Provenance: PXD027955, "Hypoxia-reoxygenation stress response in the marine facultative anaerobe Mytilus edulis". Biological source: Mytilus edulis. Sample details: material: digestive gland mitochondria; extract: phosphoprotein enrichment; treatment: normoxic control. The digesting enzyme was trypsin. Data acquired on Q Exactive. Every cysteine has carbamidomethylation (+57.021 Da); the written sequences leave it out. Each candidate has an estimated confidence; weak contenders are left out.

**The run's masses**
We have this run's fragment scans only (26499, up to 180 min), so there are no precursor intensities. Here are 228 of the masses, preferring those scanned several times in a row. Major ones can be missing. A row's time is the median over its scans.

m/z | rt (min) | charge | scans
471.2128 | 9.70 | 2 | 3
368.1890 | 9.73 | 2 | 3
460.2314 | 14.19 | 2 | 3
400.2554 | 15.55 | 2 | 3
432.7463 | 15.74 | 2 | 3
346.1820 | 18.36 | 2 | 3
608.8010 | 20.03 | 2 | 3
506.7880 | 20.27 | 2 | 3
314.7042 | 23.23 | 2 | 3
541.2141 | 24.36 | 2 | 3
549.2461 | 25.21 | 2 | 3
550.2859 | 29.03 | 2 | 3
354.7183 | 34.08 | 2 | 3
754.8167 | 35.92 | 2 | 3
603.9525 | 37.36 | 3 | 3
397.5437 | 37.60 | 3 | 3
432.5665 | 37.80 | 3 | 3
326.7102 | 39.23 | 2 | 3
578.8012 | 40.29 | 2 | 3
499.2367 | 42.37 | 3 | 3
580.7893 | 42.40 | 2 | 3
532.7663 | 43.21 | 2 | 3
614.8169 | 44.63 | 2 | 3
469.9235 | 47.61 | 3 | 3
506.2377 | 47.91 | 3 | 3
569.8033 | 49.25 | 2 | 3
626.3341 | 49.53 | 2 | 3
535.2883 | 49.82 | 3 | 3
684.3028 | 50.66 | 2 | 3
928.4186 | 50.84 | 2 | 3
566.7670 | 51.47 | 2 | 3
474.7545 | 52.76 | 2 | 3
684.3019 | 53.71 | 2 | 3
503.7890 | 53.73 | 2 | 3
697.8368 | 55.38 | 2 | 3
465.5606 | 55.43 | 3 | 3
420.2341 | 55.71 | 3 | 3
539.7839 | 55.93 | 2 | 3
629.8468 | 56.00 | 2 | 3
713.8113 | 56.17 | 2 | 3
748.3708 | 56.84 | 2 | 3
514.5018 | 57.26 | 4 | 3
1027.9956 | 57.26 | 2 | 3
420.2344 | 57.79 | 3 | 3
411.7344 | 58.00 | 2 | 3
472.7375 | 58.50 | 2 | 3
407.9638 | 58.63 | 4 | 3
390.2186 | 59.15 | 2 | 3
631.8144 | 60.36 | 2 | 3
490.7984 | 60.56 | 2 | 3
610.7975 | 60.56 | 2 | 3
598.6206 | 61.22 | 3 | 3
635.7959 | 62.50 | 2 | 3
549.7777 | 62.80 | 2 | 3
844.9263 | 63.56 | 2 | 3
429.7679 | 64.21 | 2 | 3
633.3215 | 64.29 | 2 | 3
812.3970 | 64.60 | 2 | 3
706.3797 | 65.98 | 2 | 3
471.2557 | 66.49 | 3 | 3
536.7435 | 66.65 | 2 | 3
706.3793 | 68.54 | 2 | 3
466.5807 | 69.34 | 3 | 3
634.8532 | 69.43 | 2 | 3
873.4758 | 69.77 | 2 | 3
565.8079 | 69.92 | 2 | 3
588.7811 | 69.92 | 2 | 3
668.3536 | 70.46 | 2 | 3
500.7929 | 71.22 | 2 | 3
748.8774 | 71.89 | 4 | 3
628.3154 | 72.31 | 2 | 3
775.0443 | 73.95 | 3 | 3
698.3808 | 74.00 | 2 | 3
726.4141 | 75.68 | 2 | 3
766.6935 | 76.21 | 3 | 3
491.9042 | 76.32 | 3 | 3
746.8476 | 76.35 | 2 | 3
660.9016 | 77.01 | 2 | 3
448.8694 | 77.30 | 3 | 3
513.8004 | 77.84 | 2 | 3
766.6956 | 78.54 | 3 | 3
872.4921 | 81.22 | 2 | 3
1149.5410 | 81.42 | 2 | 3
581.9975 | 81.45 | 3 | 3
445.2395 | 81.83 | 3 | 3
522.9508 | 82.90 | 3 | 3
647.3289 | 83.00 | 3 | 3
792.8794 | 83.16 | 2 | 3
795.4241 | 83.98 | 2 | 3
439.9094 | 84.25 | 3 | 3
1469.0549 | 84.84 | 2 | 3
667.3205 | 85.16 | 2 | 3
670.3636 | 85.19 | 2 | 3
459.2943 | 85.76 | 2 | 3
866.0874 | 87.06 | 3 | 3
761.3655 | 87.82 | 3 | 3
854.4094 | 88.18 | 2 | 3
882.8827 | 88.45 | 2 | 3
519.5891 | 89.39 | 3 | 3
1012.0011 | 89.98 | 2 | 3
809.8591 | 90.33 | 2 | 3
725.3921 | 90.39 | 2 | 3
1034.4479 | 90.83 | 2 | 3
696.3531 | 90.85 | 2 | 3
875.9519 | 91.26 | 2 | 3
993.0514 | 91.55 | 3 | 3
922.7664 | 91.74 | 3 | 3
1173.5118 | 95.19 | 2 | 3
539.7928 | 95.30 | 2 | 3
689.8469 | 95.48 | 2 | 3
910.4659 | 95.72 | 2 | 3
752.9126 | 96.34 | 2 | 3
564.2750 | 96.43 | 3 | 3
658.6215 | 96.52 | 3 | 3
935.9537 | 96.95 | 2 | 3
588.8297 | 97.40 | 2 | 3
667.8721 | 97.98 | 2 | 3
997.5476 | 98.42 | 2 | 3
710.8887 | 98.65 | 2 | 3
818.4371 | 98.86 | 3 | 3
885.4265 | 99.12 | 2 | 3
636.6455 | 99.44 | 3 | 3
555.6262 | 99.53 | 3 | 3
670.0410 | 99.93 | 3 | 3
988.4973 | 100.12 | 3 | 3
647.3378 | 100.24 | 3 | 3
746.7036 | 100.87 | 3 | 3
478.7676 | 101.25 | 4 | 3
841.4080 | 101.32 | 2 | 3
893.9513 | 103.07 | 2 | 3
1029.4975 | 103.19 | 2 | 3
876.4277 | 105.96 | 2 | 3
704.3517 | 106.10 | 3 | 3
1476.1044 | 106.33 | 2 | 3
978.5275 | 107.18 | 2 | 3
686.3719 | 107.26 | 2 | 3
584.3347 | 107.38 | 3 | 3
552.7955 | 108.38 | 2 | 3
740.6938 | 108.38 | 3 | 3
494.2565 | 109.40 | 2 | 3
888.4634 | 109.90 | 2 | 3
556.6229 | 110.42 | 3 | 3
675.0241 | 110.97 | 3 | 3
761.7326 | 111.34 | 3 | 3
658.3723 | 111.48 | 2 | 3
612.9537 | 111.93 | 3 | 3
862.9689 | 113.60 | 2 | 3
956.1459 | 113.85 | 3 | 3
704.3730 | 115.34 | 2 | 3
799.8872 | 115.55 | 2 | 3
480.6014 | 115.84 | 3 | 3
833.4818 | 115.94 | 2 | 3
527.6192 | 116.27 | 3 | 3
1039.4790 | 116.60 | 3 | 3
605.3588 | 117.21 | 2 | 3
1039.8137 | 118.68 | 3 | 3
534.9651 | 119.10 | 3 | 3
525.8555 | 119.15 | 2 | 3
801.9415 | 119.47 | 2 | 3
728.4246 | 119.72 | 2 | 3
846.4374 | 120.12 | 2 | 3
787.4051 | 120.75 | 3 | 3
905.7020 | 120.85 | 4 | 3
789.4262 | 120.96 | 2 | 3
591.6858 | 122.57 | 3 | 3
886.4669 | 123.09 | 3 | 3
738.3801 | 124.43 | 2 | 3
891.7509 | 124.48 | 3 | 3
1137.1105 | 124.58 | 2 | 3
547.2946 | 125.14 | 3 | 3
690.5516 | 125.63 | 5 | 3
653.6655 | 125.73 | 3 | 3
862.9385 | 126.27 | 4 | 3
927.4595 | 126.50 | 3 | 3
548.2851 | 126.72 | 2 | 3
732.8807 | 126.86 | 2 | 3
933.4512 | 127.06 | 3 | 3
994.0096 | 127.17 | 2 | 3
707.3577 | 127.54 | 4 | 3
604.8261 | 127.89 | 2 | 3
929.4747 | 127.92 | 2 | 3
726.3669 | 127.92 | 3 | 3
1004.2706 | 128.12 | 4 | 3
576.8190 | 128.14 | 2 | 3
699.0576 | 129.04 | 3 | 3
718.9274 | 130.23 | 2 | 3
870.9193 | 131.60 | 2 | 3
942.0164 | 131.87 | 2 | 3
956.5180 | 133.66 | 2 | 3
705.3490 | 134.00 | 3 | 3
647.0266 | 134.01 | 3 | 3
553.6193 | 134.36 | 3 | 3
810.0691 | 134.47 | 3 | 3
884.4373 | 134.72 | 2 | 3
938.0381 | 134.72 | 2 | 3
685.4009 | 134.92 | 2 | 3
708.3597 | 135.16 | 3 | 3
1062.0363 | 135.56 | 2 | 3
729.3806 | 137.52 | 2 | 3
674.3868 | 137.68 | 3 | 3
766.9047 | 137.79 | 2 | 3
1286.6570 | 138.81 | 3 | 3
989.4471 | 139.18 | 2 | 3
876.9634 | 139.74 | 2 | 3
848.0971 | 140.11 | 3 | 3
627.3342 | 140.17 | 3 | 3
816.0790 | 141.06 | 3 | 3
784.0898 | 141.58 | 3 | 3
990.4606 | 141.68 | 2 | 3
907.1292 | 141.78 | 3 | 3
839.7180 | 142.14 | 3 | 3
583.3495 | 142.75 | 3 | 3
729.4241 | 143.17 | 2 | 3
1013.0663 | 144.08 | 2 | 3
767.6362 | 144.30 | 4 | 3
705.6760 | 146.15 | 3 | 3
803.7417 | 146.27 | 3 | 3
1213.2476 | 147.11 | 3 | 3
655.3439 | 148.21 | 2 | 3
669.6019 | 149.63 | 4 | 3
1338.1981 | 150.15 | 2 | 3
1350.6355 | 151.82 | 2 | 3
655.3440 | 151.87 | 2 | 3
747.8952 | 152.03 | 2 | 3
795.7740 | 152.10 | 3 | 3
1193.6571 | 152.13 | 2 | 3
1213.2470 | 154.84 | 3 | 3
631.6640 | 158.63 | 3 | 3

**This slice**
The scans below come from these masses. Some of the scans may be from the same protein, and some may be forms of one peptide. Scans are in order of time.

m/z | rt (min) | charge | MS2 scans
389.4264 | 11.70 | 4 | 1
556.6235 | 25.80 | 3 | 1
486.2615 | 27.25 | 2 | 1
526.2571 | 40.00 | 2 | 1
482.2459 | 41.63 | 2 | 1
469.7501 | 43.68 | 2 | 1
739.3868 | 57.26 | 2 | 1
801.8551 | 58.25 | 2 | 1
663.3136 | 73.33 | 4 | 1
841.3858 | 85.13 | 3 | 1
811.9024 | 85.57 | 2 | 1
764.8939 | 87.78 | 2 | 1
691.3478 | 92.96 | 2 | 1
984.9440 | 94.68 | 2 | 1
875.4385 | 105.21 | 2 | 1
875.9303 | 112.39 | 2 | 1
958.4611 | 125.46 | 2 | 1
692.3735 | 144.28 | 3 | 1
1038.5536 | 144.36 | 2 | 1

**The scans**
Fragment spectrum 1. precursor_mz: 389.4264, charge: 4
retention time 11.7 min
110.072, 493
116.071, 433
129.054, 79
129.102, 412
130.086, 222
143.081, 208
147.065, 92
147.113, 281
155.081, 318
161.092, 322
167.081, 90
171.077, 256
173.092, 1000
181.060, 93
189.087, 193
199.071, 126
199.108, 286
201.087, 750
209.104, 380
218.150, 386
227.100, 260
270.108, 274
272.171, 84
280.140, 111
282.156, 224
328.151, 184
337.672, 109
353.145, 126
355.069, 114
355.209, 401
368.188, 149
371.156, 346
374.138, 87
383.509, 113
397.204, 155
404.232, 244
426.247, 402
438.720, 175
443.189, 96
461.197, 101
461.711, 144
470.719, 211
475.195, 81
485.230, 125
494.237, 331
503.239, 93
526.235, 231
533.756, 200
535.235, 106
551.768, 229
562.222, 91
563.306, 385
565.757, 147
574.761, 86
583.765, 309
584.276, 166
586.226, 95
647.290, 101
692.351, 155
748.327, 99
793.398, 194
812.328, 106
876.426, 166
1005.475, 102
Annotated peaks: y1 +K = 147.113 | y2 +A = 218.150 | y3 +H = 355.209 | y4 +A = 426.247 | y5 +H = 563.306 | y5 2+ = 282.156 | y6 +E = 692.351 | y7 +T = 793.398 | y7 2+ = 397.204 | y8 2+ +M(+15.99) = 470.719 | y9 2+ +E = 535.235 | y10 2+ +P = 583.765 | b2 +AE = 201.087 | y1-H2O = 129.102 | y1-NH3 = 130.086 | y6-H2O 2+ = 337.672 | y8-CH4SO 2+ = 438.720 | y8-H2O 2+ = 461.711 | y9-CH4SO = 1005.475 | y9-CH4SO 2+ = 503.239 | y9-H2O 2+ = 526.235 | y10-CH4SO 2+ = 551.768 | y10-H2O 2+ = 574.761 | b3-H2O = 270.108 | b4-H2O = 371.156 | a2 = 173.092 | int(ST-CO) = 161.092 | int(ST-H2O) = 171.077 | int(ST) = 189.087 | int(TP) = 199.108 | int(HA) = 209.104 | int(AHA) = 280.140 | int(TPE) = 328.151 | int(PEM(+15.99)) = 374.138 | Imm-H = 110.072
Putative IDs:
1. AESTPEM(+15.99)TEHAHAK: secure

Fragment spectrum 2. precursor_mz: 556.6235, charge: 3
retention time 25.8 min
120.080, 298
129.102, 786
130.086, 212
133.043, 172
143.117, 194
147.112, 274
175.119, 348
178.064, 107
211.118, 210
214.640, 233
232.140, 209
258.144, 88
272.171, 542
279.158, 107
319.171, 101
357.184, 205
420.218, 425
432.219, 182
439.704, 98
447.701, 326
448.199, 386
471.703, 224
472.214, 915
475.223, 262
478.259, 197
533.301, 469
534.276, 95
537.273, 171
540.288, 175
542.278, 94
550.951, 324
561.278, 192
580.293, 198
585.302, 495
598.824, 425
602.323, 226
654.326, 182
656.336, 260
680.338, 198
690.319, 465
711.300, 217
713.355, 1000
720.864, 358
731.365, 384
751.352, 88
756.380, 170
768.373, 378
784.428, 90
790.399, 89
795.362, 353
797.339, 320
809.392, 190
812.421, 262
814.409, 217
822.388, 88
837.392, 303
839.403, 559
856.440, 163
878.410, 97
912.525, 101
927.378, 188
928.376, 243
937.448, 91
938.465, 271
Annotated peaks: y1 +R = 175.119 | y2 +P = 272.171 | y3 2+ +R = 214.640 | y4 2+ +E = 279.158 | y7 +ANN = 856.440 | y8 2+ +V = 478.259 | y9 2+ +Q = 542.278 | y10 2+ +I = 598.824 | y11 2+ +D = 656.336 | y12 2+ +E = 720.864 | b3 +ARE = 357.184 | b4 +D = 472.214 | b5 +I = 585.302 | b6 +Q = 713.355 | b7 +V = 812.421 | y4-NH3 = 540.288 | y5-NH3 = 654.326 | y6-NH3 = 768.373 | y7-NH3 = 839.403 | y8-NH3 = 938.465 | y13-NH3 2+ = 790.399 | b2-NH3 = 211.118 | a7 = 784.428 | precursor-NH3 3+ = 550.951
Putative IDs:
1. AREDIQVANNERPR: secure

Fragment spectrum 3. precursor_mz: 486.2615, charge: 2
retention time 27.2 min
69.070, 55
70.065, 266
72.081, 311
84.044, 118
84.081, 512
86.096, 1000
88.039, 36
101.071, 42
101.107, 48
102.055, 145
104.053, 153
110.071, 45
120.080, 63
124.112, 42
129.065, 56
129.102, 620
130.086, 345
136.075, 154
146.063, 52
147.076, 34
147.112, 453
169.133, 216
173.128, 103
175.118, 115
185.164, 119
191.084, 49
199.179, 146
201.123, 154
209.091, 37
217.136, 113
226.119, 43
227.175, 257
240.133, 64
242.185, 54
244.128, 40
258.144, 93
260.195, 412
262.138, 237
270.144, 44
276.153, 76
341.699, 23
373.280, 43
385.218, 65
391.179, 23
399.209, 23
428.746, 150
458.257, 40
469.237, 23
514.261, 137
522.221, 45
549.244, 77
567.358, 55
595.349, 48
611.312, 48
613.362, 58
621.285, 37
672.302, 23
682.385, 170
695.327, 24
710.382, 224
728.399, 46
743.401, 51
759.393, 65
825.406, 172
Annotated peaks: y1 +K = 147.112 | y2 +D = 262.138 | y4 +PV = 458.257 | y6 +RE = 743.401 | y7 2+ +L = 428.746 | b3 +DLR = 385.218 | b4 +E = 514.261 | b5 +P = 611.312 | b6 +V = 710.382 | b7 +D = 825.406 | y1-H2O = 129.102 | y1-NH3 = 130.086 | y2-H2O = 244.128 | a1 = 88.039 | a2 = 201.123 | a6 = 682.385 | Imm-P = 70.065 | Imm-V = 72.081 | Imm-E-H2O = 84.044 | Imm-K-NH3 = 84.081 | Imm-L/I = 86.096 | Imm-K = 101.107 | Imm-E = 102.055
Putative IDs:
1. DLREPVDK: secure

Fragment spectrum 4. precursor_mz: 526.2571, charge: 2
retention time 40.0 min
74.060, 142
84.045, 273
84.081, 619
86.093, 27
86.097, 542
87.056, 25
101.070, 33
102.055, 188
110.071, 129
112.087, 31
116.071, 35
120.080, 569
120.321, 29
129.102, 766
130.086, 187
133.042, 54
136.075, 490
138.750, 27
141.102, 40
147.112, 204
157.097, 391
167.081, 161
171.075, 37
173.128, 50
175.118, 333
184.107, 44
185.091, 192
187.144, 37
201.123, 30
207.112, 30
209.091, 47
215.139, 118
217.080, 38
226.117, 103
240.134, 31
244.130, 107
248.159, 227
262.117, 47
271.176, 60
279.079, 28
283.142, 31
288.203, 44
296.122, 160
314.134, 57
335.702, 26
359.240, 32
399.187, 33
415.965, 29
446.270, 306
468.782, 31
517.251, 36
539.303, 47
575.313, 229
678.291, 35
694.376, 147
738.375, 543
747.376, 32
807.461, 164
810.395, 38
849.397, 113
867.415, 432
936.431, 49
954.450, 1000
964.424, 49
Annotated peaks: y1 +R = 175.118 | y2 +I = 288.203 | y3 +A = 359.240 | y4 +S = 446.270 | y5 +E = 575.313 | y6 +Y = 738.375 | y7 +E = 867.415 | y8 +S = 954.450 | b2 +PS = 185.091 | b3 +E = 314.134 | y2-NH3 = 271.176 | y8-H2O = 936.431 | b2-H2O = 167.081 | b3-H2O = 296.122 | a2 = 157.097 | precursor-H2O 2+ = 517.251 | int(SE) = 217.080 | Imm-E-H2O = 84.045 | Imm-L/I = 86.097 | Imm-E = 102.055 | Imm-R-NH3 = 112.087 | Imm-Y = 136.075
Putative IDs:
1. PSEYESAIR: secure

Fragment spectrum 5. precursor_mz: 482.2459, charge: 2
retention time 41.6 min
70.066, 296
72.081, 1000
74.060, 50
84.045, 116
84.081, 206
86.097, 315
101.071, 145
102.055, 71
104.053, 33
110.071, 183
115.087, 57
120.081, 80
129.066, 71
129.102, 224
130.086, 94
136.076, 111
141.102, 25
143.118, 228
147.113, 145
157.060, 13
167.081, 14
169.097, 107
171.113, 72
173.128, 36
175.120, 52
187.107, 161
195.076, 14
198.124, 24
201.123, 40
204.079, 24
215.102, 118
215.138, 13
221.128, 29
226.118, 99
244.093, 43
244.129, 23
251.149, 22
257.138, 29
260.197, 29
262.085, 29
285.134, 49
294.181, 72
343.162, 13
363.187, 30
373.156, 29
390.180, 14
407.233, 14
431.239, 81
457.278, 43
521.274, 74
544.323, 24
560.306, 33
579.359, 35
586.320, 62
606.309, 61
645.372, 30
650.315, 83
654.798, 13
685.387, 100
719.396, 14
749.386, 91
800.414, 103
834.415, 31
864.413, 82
Annotated peaks: y1 +K = 147.113 | y2 +I = 260.197 | y3 +M(+15.99) = 407.233 | y4 +N = 521.274 | y5 +E = 650.315 | y6 +V = 749.386 | y7 +D = 864.413 | b2 +VD = 215.102 | y1-H2O = 129.102 | y1-NH3 = 130.086 | y4-CH4SO = 457.278 | y5-CH4SO = 586.320 | y6-CH4SO = 685.387 | y7-CH4SO = 800.414 | a2 = 187.107 | int(VEN) = 343.162 | Imm-V = 72.081 | Imm-E-H2O = 84.045 | Imm-K-NH3 = 84.081 | Imm-L/I = 86.097 | Imm-E = 102.055 | Imm-M = 104.053
Putative IDs:
1. VDVENM(+15.99)IK: secure

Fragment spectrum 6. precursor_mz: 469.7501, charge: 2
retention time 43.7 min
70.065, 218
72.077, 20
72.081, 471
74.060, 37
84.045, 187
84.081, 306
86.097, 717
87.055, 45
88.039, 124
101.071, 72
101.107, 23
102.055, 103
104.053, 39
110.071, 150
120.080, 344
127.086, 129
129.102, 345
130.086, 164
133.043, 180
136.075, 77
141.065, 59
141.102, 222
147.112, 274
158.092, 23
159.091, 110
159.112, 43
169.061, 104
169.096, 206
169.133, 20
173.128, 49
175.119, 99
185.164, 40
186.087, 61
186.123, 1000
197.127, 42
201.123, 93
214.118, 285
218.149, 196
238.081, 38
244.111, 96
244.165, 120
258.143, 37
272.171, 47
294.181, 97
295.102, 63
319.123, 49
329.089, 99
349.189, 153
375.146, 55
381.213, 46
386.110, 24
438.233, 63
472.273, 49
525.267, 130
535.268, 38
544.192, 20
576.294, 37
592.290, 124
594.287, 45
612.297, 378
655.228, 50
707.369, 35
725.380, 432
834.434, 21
Annotated peaks: y1 +K = 147.112 | y2 +F = 294.181 | y3 +S = 381.213 | y4 +G = 438.233 | y5 +S = 525.267 | y6 +S = 612.297 | y7 +I = 725.380 | b2 +NV = 214.118 | y1-H2O = 129.102 | y1-NH3 = 130.086 | y6-H2O = 594.287 | y7-H2O = 707.369 | a1 = 87.055 | a2 = 186.123 | int(IS-CO) = 173.128 | int(IS) = 201.123 | int(SSGS) = 319.123 | Imm-V = 72.081 | Imm-K-NH3 = 84.081 | Imm-L/I = 86.097 | Imm-K = 101.107 | Imm-F = 120.080
Putative IDs:
1. NVISSGSFK: secure

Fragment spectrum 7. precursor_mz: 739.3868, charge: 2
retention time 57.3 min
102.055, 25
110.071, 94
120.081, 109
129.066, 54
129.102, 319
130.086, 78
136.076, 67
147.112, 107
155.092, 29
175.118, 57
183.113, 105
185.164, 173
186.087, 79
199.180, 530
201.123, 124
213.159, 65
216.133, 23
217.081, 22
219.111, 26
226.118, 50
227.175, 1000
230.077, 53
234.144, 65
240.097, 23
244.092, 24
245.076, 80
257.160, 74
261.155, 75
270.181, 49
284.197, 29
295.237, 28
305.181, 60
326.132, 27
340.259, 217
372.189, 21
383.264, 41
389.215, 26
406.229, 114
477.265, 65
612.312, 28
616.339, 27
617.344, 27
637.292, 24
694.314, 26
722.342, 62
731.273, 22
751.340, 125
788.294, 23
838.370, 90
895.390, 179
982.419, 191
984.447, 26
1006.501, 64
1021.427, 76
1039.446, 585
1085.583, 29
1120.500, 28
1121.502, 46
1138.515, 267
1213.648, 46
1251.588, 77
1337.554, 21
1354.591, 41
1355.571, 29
Annotated peaks: y1 +K = 147.112 | y2 +S = 234.144 | y3 +A = 305.181 | y4 +T = 406.229 | y5 +A = 477.265 | y6 +C = 637.292 | y7 +G = 694.314 | y8 +G = 751.340 | y9 +S = 838.370 | y10 +G = 895.390 | y11 +S = 982.419 | y12 +G = 1039.446 | y13 +V = 1138.515 | y14 +I = 1251.588 | b2 +LL = 227.175 | b3 +I = 340.259 | y1-H2O = 129.102 | y1-NH3 = 130.086 | y2-H2O = 216.133 | y12-H2O = 1021.427 | y13-H2O = 1120.500 | a2 = 199.180 | int(IV-CO) = 185.164 | int(IV) = 213.159 | int(IVG) = 270.181 | int(LIVG) = 383.264
Putative IDs:
1. LLIVGSGSGGCATASK: secure

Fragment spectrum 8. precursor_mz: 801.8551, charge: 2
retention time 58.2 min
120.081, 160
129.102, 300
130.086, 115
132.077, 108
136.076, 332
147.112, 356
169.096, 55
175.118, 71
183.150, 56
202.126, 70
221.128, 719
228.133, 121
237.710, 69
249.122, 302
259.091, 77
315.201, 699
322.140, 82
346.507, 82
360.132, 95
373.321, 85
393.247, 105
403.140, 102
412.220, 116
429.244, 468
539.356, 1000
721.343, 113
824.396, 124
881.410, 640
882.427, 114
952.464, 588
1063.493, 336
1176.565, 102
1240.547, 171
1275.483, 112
Annotated peaks: y1 +K = 147.112 | y3 +PA = 315.201 | y4 +N = 429.244 | y7 +TYM = 824.396 | y8 +G = 881.410 | y9 +A = 952.464 | y11 +CQ = 1240.547 | b2 +TF = 249.122 | y1-H2O = 129.102 | y1-NH3 = 130.086 | y4-NH3 = 412.220 | y10-NH3 = 1063.493 | a2 = 221.128 | int(PA) = 169.096 | int(GTY) = 322.140 | int(CQA) = 360.132 | int(NCQ) = 403.140 | Imm-F = 120.081 | Imm-Y = 136.076
Putative IDs:
1. TFNCQAGTYMNPAK: secure

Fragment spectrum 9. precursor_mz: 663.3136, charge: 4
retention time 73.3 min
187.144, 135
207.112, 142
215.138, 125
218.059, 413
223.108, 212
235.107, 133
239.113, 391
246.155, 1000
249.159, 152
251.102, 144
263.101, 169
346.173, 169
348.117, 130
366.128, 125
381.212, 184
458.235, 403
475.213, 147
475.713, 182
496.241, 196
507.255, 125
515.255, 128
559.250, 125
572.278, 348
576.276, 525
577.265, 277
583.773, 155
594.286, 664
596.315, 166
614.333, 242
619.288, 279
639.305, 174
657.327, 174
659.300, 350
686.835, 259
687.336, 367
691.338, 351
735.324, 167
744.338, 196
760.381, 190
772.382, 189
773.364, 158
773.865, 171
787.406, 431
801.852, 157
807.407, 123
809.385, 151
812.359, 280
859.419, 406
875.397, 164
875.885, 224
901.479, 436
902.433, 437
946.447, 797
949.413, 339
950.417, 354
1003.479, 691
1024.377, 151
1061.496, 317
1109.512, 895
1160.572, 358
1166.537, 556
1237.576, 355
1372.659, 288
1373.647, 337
Annotated peaks: y2 +AR = 246.155 | y4 +PD = 458.235 | y5 +N = 572.278 | y7 +SK = 787.406 | y8 +D = 902.433 | y9 +T = 1003.479 | y10 +Y = 1166.537 | y10 2+ = 583.773 | y11 +A = 1237.576 | y11 2+ = 619.288 | y13 2+ +SY = 744.338 | y14 2+ +D = 801.852 | b4 = 507.255 | b5 +S = 594.286 | b6 +P = 691.338 | b6 2+ = 346.173 | b8 +PI = 901.479 | b5-H2O = 576.276 | b5-NH3 = 577.265 | int(YA-CO) = 207.112 | int(SY-CO) = 223.108 | int(YA) = 235.107 | int(SY) = 251.102 | int(FD) = 263.101 | int(DSY-H2O) = 348.117 | int(DSY) = 366.128
Putative IDs:
1. KYTNSPPIFDSYAYTDSKNPDAR: secure

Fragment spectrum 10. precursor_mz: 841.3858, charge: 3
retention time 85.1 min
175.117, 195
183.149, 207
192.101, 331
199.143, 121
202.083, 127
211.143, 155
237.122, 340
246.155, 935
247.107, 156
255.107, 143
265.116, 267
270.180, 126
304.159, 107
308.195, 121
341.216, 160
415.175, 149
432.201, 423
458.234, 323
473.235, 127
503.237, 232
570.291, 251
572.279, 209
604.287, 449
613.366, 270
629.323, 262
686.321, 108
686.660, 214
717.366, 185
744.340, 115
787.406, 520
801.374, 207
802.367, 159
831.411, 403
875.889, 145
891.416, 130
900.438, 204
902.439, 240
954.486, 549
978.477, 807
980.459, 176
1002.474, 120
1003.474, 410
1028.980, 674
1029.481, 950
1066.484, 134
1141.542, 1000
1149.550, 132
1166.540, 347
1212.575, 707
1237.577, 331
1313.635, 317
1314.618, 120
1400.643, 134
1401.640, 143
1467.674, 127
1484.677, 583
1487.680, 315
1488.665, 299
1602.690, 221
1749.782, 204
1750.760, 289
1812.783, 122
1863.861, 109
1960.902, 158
Relative to scan 9, this peptide measures about 128.09 Da lighter. Shared peaks include scan 9's y4, y5, y7, y8, y9, y10, y11 and y13 2+.
Annotated peaks: y1 +R = 175.117 | y2 +A = 246.155 | y4 +PD = 458.234 | y5 +N = 572.279 | y7 +SK = 787.406 | y8 +D = 902.439 | y9 +T = 1003.474 | y10 +Y = 1166.540 | y11 +A = 1237.577 | y12 +Y = 1400.643 | y13 +S = 1487.680 | y13 2+ = 744.340 | y14 +D = 1602.690 | y15 +F = 1749.782 | y17 2+ +PI = 980.459 | y18 2+ +P = 1028.980 | b2 +YT = 265.116 | b2-H2O = 247.107 | a2 = 237.122 | int(PPI) = 308.195 | int(PIFD) = 473.235 | int(PPIFD) = 570.291 | y18 2+ 13C = 1029.481 | y12 13C = 1401.640
Putative IDs:
1. YTNSPPIFDSYAYTDSKNPDAR: secure
Likely co-fragmented peptide: VVGNTAYFNITAPCR, 2+, precursor 841.92. Ions: b2 = 199.143 | y3 = 432.201 | y4 = 503.237 | y5 = 604.287 | y6 = 717.366 | y7 = 831.411 | y8 = 978.477 | y9 = 1141.542 | y10 = 1212.575 | y11 = 1313.635

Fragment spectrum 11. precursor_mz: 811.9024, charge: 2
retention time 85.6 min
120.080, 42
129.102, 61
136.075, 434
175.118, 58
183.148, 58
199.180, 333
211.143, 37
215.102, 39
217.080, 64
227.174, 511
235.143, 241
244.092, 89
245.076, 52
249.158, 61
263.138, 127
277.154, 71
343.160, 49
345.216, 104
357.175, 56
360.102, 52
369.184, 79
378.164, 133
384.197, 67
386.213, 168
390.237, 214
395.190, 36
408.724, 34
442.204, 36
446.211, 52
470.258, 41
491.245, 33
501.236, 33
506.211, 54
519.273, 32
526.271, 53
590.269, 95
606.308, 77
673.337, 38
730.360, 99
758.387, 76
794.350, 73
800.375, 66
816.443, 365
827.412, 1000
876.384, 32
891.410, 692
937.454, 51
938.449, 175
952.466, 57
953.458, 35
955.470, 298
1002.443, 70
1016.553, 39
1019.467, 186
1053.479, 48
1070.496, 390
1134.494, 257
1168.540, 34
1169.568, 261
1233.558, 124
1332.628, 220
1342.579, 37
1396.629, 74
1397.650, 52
Annotated peaks: y1 +R = 175.118 | y3 +PN = 386.213 | y5 +GM(+15.99) = 590.269 | y7 +GF = 794.350 | y8 +P = 891.410 | y8 2+ = 446.211 | y9 +Q = 1019.467 | y10 +D = 1134.494 | y11 +V = 1233.558 | y12 +Y = 1396.629 | b2 +IL = 227.174 | b3 +Y = 390.237 | y3-NH3 = 369.184 | y5-CH4SO = 526.271 | y6-CH4SO = 673.337 | y7-CH4SO = 730.360 | y8-CH4SO = 827.412 | y9-CH4SO = 955.470 | y9-NH3 = 1002.443 | y10-CH4SO = 1070.496 | y11-CH4SO = 1169.568 | y12-CH4SO = 1332.628 | a2 = 199.180 | int(VD) = 215.102 | int(YV-CO) = 235.143 | int(DQ) = 244.092 | int(LY-CO) = 249.158 | int(YV) = 263.138 | int(LY) = 277.154 | int(VDQ) = 343.160 | int(YVD) = 378.164 | int(LYVD) = 491.245 | Imm-F = 120.080 | Imm-Y = 136.075
Putative IDs:
1. ILYVDQPGFGM(+15.99)PNR: secure

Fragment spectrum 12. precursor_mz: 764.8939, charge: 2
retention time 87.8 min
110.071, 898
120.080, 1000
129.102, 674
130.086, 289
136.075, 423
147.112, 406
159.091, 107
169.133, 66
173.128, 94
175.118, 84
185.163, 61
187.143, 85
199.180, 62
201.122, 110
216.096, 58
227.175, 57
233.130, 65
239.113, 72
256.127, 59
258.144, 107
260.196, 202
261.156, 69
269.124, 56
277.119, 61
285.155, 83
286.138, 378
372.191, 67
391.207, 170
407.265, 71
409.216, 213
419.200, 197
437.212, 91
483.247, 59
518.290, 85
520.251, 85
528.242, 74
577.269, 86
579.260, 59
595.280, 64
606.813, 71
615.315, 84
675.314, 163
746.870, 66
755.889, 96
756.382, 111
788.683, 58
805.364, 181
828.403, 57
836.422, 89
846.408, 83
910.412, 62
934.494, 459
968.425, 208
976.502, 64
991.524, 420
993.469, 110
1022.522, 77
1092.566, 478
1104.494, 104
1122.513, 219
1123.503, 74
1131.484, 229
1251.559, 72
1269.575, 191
Annotated peaks: y1 +K = 147.112 | y2 +I = 260.196 | y3 +F = 407.265 | y8 = 934.494 | y9 +G = 991.524 | y10 +T = 1092.566 | y11 2+ +H = 615.315 | b4 = 437.212 | b6 +TG = 595.280 | b9 +PPG = 846.408 | b10 +F = 993.469 | b11 +E = 1122.513 | b12 +F = 1269.575 | y1-H2O = 129.102 | y1-NH3 = 130.086 | y4-H2O = 518.290 | b4-H2O = 419.200 | b5-H2O = 520.251 | b6-H2O = 577.269 | b9-H2O = 828.403 | b11-H2O = 1104.494 | b12-H2O = 1251.559 | a4 = 409.216 | precursor-H2O 2+ = 755.889 | precursor-NH3 2+ = 756.382 | int(HT) = 239.113 | int(TGP) = 256.127 | int(FI) = 261.156 | int(PPGFE) = 528.242 | int(PPGFEF) = 675.314 | Imm-H = 110.071 | Imm-F = 120.080
Putative IDs:
1. EGLHTGPPGFEFIK: secure

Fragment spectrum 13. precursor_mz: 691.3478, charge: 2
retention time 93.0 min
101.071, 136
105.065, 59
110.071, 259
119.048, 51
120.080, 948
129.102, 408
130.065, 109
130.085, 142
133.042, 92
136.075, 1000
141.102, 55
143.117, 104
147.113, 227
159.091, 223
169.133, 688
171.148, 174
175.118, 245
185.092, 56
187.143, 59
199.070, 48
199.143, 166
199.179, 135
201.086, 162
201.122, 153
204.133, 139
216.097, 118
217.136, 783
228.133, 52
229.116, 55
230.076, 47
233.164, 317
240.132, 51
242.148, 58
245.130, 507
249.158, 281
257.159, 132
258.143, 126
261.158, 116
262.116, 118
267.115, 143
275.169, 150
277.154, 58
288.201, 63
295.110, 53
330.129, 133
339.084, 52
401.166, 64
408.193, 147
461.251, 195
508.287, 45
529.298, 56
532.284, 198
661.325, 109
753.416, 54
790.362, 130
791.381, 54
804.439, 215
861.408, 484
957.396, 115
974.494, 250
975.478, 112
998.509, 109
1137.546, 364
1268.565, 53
Annotated peaks: y1 +K = 147.113 | y2 +Q = 275.169 | y3 +W = 461.251 | y4 +A = 532.284 | y5 +E = 661.325 | y6 +E = 790.362 | y7 +A = 861.408 | y8 +L = 974.494 | y9 +Y = 1137.546 | y10 +M = 1268.565 | b2 +IM = 245.130 | b3 +Y = 408.193 | y1-H2O = 129.102 | y1-NH3 = 130.085 | y2-H2O = 257.159 | y2-NH3 = 258.143 | a2 = 217.136 | int(AE) = 201.086 | int(YL-CO) = 249.158 | int(MY-CO) = 267.115 | int(YL) = 277.154 | int(MY) = 295.110 | int(AEE) = 330.129 | int(AEEA) = 401.166 | Imm-Q = 101.071 | Imm-Y = 136.075 | Imm-W = 159.091
Putative IDs:
1. IMYLAEEAWQK: secure

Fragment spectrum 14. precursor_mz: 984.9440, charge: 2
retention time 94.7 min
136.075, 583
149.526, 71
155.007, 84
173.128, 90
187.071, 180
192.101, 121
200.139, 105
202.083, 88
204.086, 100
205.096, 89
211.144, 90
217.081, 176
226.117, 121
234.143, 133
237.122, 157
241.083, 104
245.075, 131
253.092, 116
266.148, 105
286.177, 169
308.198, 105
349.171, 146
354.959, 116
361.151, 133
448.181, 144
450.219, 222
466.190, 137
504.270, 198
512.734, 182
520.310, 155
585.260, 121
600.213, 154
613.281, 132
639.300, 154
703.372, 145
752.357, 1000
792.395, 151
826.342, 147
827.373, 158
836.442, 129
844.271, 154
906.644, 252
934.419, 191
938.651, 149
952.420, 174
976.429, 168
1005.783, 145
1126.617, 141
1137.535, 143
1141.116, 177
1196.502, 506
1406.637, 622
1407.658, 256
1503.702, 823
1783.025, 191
Against scan 10, the neutral mass is about 553.26 Da lighter. Shifted by that mass: that scan's y7 to 234.143 (y2 here), y8 to 349.171 (y3 here), y9 to 450.219 (y4 here), y10 to 613.281 (y5 here), y13 to 934.419 (y8 here).
Annotated peaks: y2 +SK = 234.143 | y3 +D = 349.171 | y4 +T = 450.219 | y5 +Y = 613.281 | y8 +SYA = 934.419 | y10 +FD = 1196.502 | y12 +PI = 1406.637 | y13 +P = 1503.702 | y13 2+ = 752.357 | b4 = 466.190 | b3-H2O = 361.151 | b4-H2O = 448.181 | a2 = 237.122 | precursor-NH3 2+ = 976.429 | int(NS) = 202.083 | int(PI) = 211.144 | int(TD) = 217.081 | int(PPI) = 308.198 | Imm-Y = 136.075
Putative IDs:
1. YTNSPPIFDSYAYTDSK: secure

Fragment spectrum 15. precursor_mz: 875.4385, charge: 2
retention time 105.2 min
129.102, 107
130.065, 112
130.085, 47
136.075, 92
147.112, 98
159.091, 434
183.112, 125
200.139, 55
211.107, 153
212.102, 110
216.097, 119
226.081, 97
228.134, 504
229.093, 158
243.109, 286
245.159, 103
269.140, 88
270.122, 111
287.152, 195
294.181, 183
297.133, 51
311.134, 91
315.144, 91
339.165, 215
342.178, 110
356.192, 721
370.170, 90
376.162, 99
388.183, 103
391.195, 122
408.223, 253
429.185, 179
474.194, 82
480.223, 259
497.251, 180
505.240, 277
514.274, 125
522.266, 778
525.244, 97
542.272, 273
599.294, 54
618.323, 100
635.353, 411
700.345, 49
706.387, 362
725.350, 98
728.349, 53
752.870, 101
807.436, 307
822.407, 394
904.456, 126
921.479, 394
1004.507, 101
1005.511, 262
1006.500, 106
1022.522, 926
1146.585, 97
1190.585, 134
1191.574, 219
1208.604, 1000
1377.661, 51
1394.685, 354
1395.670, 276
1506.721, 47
Annotated peaks: y1 +K = 147.112 | y2 +F = 294.181 | y3 +N = 408.223 | y4 +N = 522.266 | y5 +I = 635.353 | y6 +A = 706.387 | y7 +T = 807.436 | y8 +N = 921.479 | y9 +T = 1022.522 | y10 +W = 1208.604 | y11 +W = 1394.685 | b2 +LN = 228.134 | b3 +Q = 356.192 | b4 +W = 542.272 | b5 +W = 728.349 | y1-H2O = 129.102 | y1-NH3 = 130.085 | y3-NH3 = 391.195 | y4-NH3 = 505.240 | y5-NH3 = 618.323 | y8-NH3 = 904.456 | y9-H2O = 1004.507 | y10-H2O = 1190.585 | y10-NH3 = 1191.574 | y11-NH3 = 1377.661 | y12-H2O 2+ = 752.870 | b2-NH3 = 211.107 | b3-NH3 = 339.165 | b4-NH3 = 525.244 | a2 = 200.139 | a4 = 514.274 | int(TN) = 216.097 | int(NN) = 229.093 | int(NQ) = 243.109 | int(QW-CO) = 287.152 | int(QW) = 315.144 | int(INN) = 342.178 | int(NNF) = 376.162 | int(TNTA) = 388.183 | int(NQW) = 429.185 | Imm-W = 159.091
Putative IDs:
1. LNQWWTNTAINNFK: secure

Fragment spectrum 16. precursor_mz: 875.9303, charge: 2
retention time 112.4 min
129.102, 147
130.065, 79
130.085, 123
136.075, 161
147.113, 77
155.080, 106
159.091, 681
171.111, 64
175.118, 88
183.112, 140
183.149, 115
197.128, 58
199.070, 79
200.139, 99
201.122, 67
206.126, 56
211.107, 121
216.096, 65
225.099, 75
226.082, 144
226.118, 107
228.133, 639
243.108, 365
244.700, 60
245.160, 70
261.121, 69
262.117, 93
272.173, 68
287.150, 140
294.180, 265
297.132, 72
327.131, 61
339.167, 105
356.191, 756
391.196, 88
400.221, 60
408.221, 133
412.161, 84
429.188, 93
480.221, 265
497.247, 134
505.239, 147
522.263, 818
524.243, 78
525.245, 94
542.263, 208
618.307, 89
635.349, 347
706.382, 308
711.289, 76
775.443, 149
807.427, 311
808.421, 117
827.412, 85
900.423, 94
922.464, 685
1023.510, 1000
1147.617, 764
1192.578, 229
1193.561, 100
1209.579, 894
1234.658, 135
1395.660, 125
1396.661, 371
Relative to scan 15, this peptide measures about 0.98 Da heavier. Shared peaks include that scan's b4, y1, y2, y3, y4, y5, y6 and y7. Moved by the same mass: scan 15's y8 to 922.464, y9 to 1023.510, y10 to 1209.579, y11 to 1395.660.
Annotated peaks: y1 +K = 147.113 | y2 +F = 294.180 | y3 +N = 408.221 | y4 +N = 522.263 | y5 +I = 635.349 | y6 +A = 706.382 | y7 +T = 807.427 | y8 +N(+0.98) = 922.464 | y9 +T = 1023.510 | y10 +W = 1209.579 | y11 +W = 1395.660 | b2 +LN = 228.133 | b3 +Q = 356.191 | b4 +W = 542.263 | y1-H2O = 129.102 | y1-NH3 = 130.085 | y3-NH3 = 391.196 | y4-NH3 = 505.239 | y10-NH3 = 1192.578 | b2-NH3 = 211.107 | b3-NH3 = 339.167 | b4-NH3 = 525.245 | a2 = 200.139 | int(NQ) = 243.108 | int(NF) = 262.117 | int(NQW) = 429.188 | Imm-W = 159.091
Putative IDs:
1. LNQWWTN(+0.98)TAINNFK: secure

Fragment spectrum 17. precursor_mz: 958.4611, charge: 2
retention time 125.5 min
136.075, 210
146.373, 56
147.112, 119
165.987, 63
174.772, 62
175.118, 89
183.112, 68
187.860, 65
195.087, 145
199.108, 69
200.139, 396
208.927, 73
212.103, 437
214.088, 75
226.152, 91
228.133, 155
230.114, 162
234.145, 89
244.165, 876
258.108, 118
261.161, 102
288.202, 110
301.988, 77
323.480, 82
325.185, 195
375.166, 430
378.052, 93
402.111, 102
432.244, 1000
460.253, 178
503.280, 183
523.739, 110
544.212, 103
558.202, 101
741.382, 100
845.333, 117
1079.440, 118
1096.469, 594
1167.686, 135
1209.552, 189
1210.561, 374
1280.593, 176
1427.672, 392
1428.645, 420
Annotated peaks: y1 +K = 147.112 | y2 +S = 234.145 | y4 +PT = 432.244 | y5 +A = 503.280 | y10 = 1096.469 | y11 +I = 1209.552 | y12 +A = 1280.593 | y13 +F = 1427.672 | b3 +YPN = 375.166 | y10-NH3 = 1079.440 | int(PNI) = 325.185 | Imm-Y = 136.075 | y11 13C = 1210.561
Putative IDs:
1. YPNIFAIGDCFNAPTSK isolated at M+1: secure

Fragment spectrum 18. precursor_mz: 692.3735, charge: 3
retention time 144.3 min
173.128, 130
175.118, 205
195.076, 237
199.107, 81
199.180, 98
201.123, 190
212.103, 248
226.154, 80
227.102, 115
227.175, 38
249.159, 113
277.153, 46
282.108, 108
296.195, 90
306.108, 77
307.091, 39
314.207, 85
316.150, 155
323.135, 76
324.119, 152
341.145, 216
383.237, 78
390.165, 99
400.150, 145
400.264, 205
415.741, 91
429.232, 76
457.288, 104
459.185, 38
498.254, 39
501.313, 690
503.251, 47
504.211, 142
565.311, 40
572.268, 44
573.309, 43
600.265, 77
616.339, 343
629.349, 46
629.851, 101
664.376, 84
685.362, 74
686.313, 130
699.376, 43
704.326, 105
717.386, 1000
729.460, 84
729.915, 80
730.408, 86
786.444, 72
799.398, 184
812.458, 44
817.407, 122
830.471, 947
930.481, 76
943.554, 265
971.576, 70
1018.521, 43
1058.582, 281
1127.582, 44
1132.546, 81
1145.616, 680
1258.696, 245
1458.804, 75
Annotated peaks: y1 +R = 175.118 | y3 +PK = 400.264 | y4 +T = 501.313 | y5 +D = 616.339 | y6 +T = 717.386 | y7 +L = 830.471 | y7 2+ = 415.741 | y8 +I = 943.554 | y9 +D = 1058.582 | y10 +S = 1145.616 | y10 2+ = 573.309 | y11 +L = 1258.696 | y11 2+ = 629.851 | y13 +SL = 1458.804 | y13 2+ = 729.915 | y14 2+ +L = 786.444 | b2 +NP = 212.103 | b3 +E = 341.145 | b4 +Y = 504.211 | b6 +LS = 704.326 | b7 +L = 817.407 | b8 +L = 930.481 | b10 +SD = 1132.546 | y3-NH3 = 383.237 | y6-H2O = 699.376 | y7-H2O = 812.458 | b2-NH3 = 195.076 | b3-H2O = 323.135 | b3-NH3 = 324.119 | b5-NH3 = 600.265 | b6-H2O = 686.313 | b7-H2O = 799.398 | int(LS-CO) = 173.128 | int(TP) = 199.107 | int(LL-CO) = 199.180 | int(LS) = 201.123 | int(PK) = 226.154 | int(PE) = 227.102 | int(LL) = 227.175 | int(YL-CO) = 249.159 | int(YL) = 277.153 | int(LSL-H2O) = 296.195 | int(LSL) = 314.207 | int(LSD) = 316.150 | int(PEY) = 390.165 | int(LLSD) = 429.232 | int(PEYL) = 503.251
Putative IDs:
1. NPEYLSLLSDILTDTPKR: secure

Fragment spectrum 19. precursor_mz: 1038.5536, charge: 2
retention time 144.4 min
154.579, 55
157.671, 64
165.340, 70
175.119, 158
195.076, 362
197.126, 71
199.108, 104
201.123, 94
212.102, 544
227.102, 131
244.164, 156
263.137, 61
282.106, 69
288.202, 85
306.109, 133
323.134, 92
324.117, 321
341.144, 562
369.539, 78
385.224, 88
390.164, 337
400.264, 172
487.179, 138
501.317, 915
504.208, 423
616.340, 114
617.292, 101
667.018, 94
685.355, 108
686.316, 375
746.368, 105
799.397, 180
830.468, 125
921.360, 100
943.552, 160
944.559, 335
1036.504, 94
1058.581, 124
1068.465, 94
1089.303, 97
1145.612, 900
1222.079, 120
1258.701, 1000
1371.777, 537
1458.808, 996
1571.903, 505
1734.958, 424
Annotated peaks: y1 +R = 175.119 | y3 +PK = 400.264 | y4 +T = 501.317 | y5 +D = 616.340 | y7 +LT = 830.468 | y8 +I = 943.552 | y9 +D = 1058.581 | y10 +S = 1145.612 | y11 +L = 1258.701 | y12 +L = 1371.777 | y13 +S = 1458.808 | y14 +L = 1571.903 | y15 +Y = 1734.958 | b2 +NP = 212.102 | b3 +E = 341.144 | b4 +Y = 504.208 | b5 +L = 617.292 | b2-NH3 = 195.076 | b3-H2O = 323.134 | b3-NH3 = 324.117 | b4-NH3 = 487.179 | b6-H2O = 686.316 | b7-H2O = 799.397 | int(TP) = 199.108 | int(LS) = 201.123 | int(PE) = 227.102 | int(PEY) = 390.164 | y8 13C = 944.559
Putative IDs:
1. NPEYLSLLSDILTDTPKR isolated at M+1: secure

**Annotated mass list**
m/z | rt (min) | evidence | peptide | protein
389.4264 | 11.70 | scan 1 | AESTPEM(+15.99)TEHAHAK | GPS1 (A0A8S3TL95)
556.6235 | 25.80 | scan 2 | AREDIQVANNERPR | Band 7 domain-containing protein (A0A8S3PZF0)
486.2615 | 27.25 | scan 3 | DLREPVDK | MMEL1 (A0A8S3R7I6)
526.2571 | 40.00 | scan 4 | PSEYESAIR | Band 7 domain-containing protein (A0A8S3PZF0)
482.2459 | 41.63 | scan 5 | VDVENM(+15.99)IK | MMEL1 (A0A8S3R7I6)
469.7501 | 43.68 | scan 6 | NVISSGSFK | GPS1 (A0A8S3TL95)
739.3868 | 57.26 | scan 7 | LLIVGSGSGGCATASK | a variant or close relative of SQOR (A0A8S3T3V0)
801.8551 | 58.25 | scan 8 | TFNCQAGTYMNPAK | MMEL1 (A0A8S3R7I6)
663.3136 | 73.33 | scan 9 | KYTNSPPIFDSYAYTDSKNPDAR | MMEL1 (A0A8S3R7I6)
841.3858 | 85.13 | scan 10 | YTNSPPIFDSYAYTDSKNPDAR | MMEL1 (A0A8S3R7I6)
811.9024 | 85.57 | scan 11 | ILYVDQPGFGM(+15.99)PNR | MMEL1 (A0A8S3R7I6)
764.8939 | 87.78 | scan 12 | EGLHTGPPGFEFIK | Band 7 domain-containing protein (A0A8S3PZF0)
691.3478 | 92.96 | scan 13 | IMYLAEEAWQK | SQOR (A0A8S3T3V0)
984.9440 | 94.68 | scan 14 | YTNSPPIFDSYAYTDSK | MMEL1 (A0A8S3R7I6)
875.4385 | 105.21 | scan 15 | LNQWWTNTAINNFK | MMEL1 (A0A8S3R7I6)
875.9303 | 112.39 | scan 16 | LNQWWTN(+0.98)TAINNFK | MMEL1 (A0A8S3R7I6)
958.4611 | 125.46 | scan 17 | YPNIFAIGDCFNAPTSK isolated at M+1 | SQOR (A0A8S3T3V0)
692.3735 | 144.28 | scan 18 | NPEYLSLLSDILTDTPKR | MMEL1 (A0A8S3R7I6)
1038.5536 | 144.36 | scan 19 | NPEYLSLLSDILTDTPKR isolated at M+1 | MMEL1 (A0A8S3R7I6)

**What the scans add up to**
- Scans 1 and 6: 2 peptides of GPS1 (MEDL_44002, A0A8S3TL95). These scans cover residues 231-244 and 314-322 of its 496 residues.
- Scans 2, 4 and 12: 3 peptides of Band 7 domain-containing protein (MEDL_3242, A0A8S3PZF0). These scans cover residues 55-68, 180-188 and 193-206 of its 298 residues.
- Scans 3, 5, 8, 9, 10, 11, 14, 15, 16, 18 and 19: 9 peptides of MMEL1 (MEDL_17309, A0A8S3R7I6). These scans cover residues 228-264, 372-389, 462-469, 548-555, 626-639 and 757-770 of its 776 residues.
- Scans 7, 13 and 17: 3 peptides of SQOR (MEDL_41489, A0A8S3T3V0) or of its close relatives.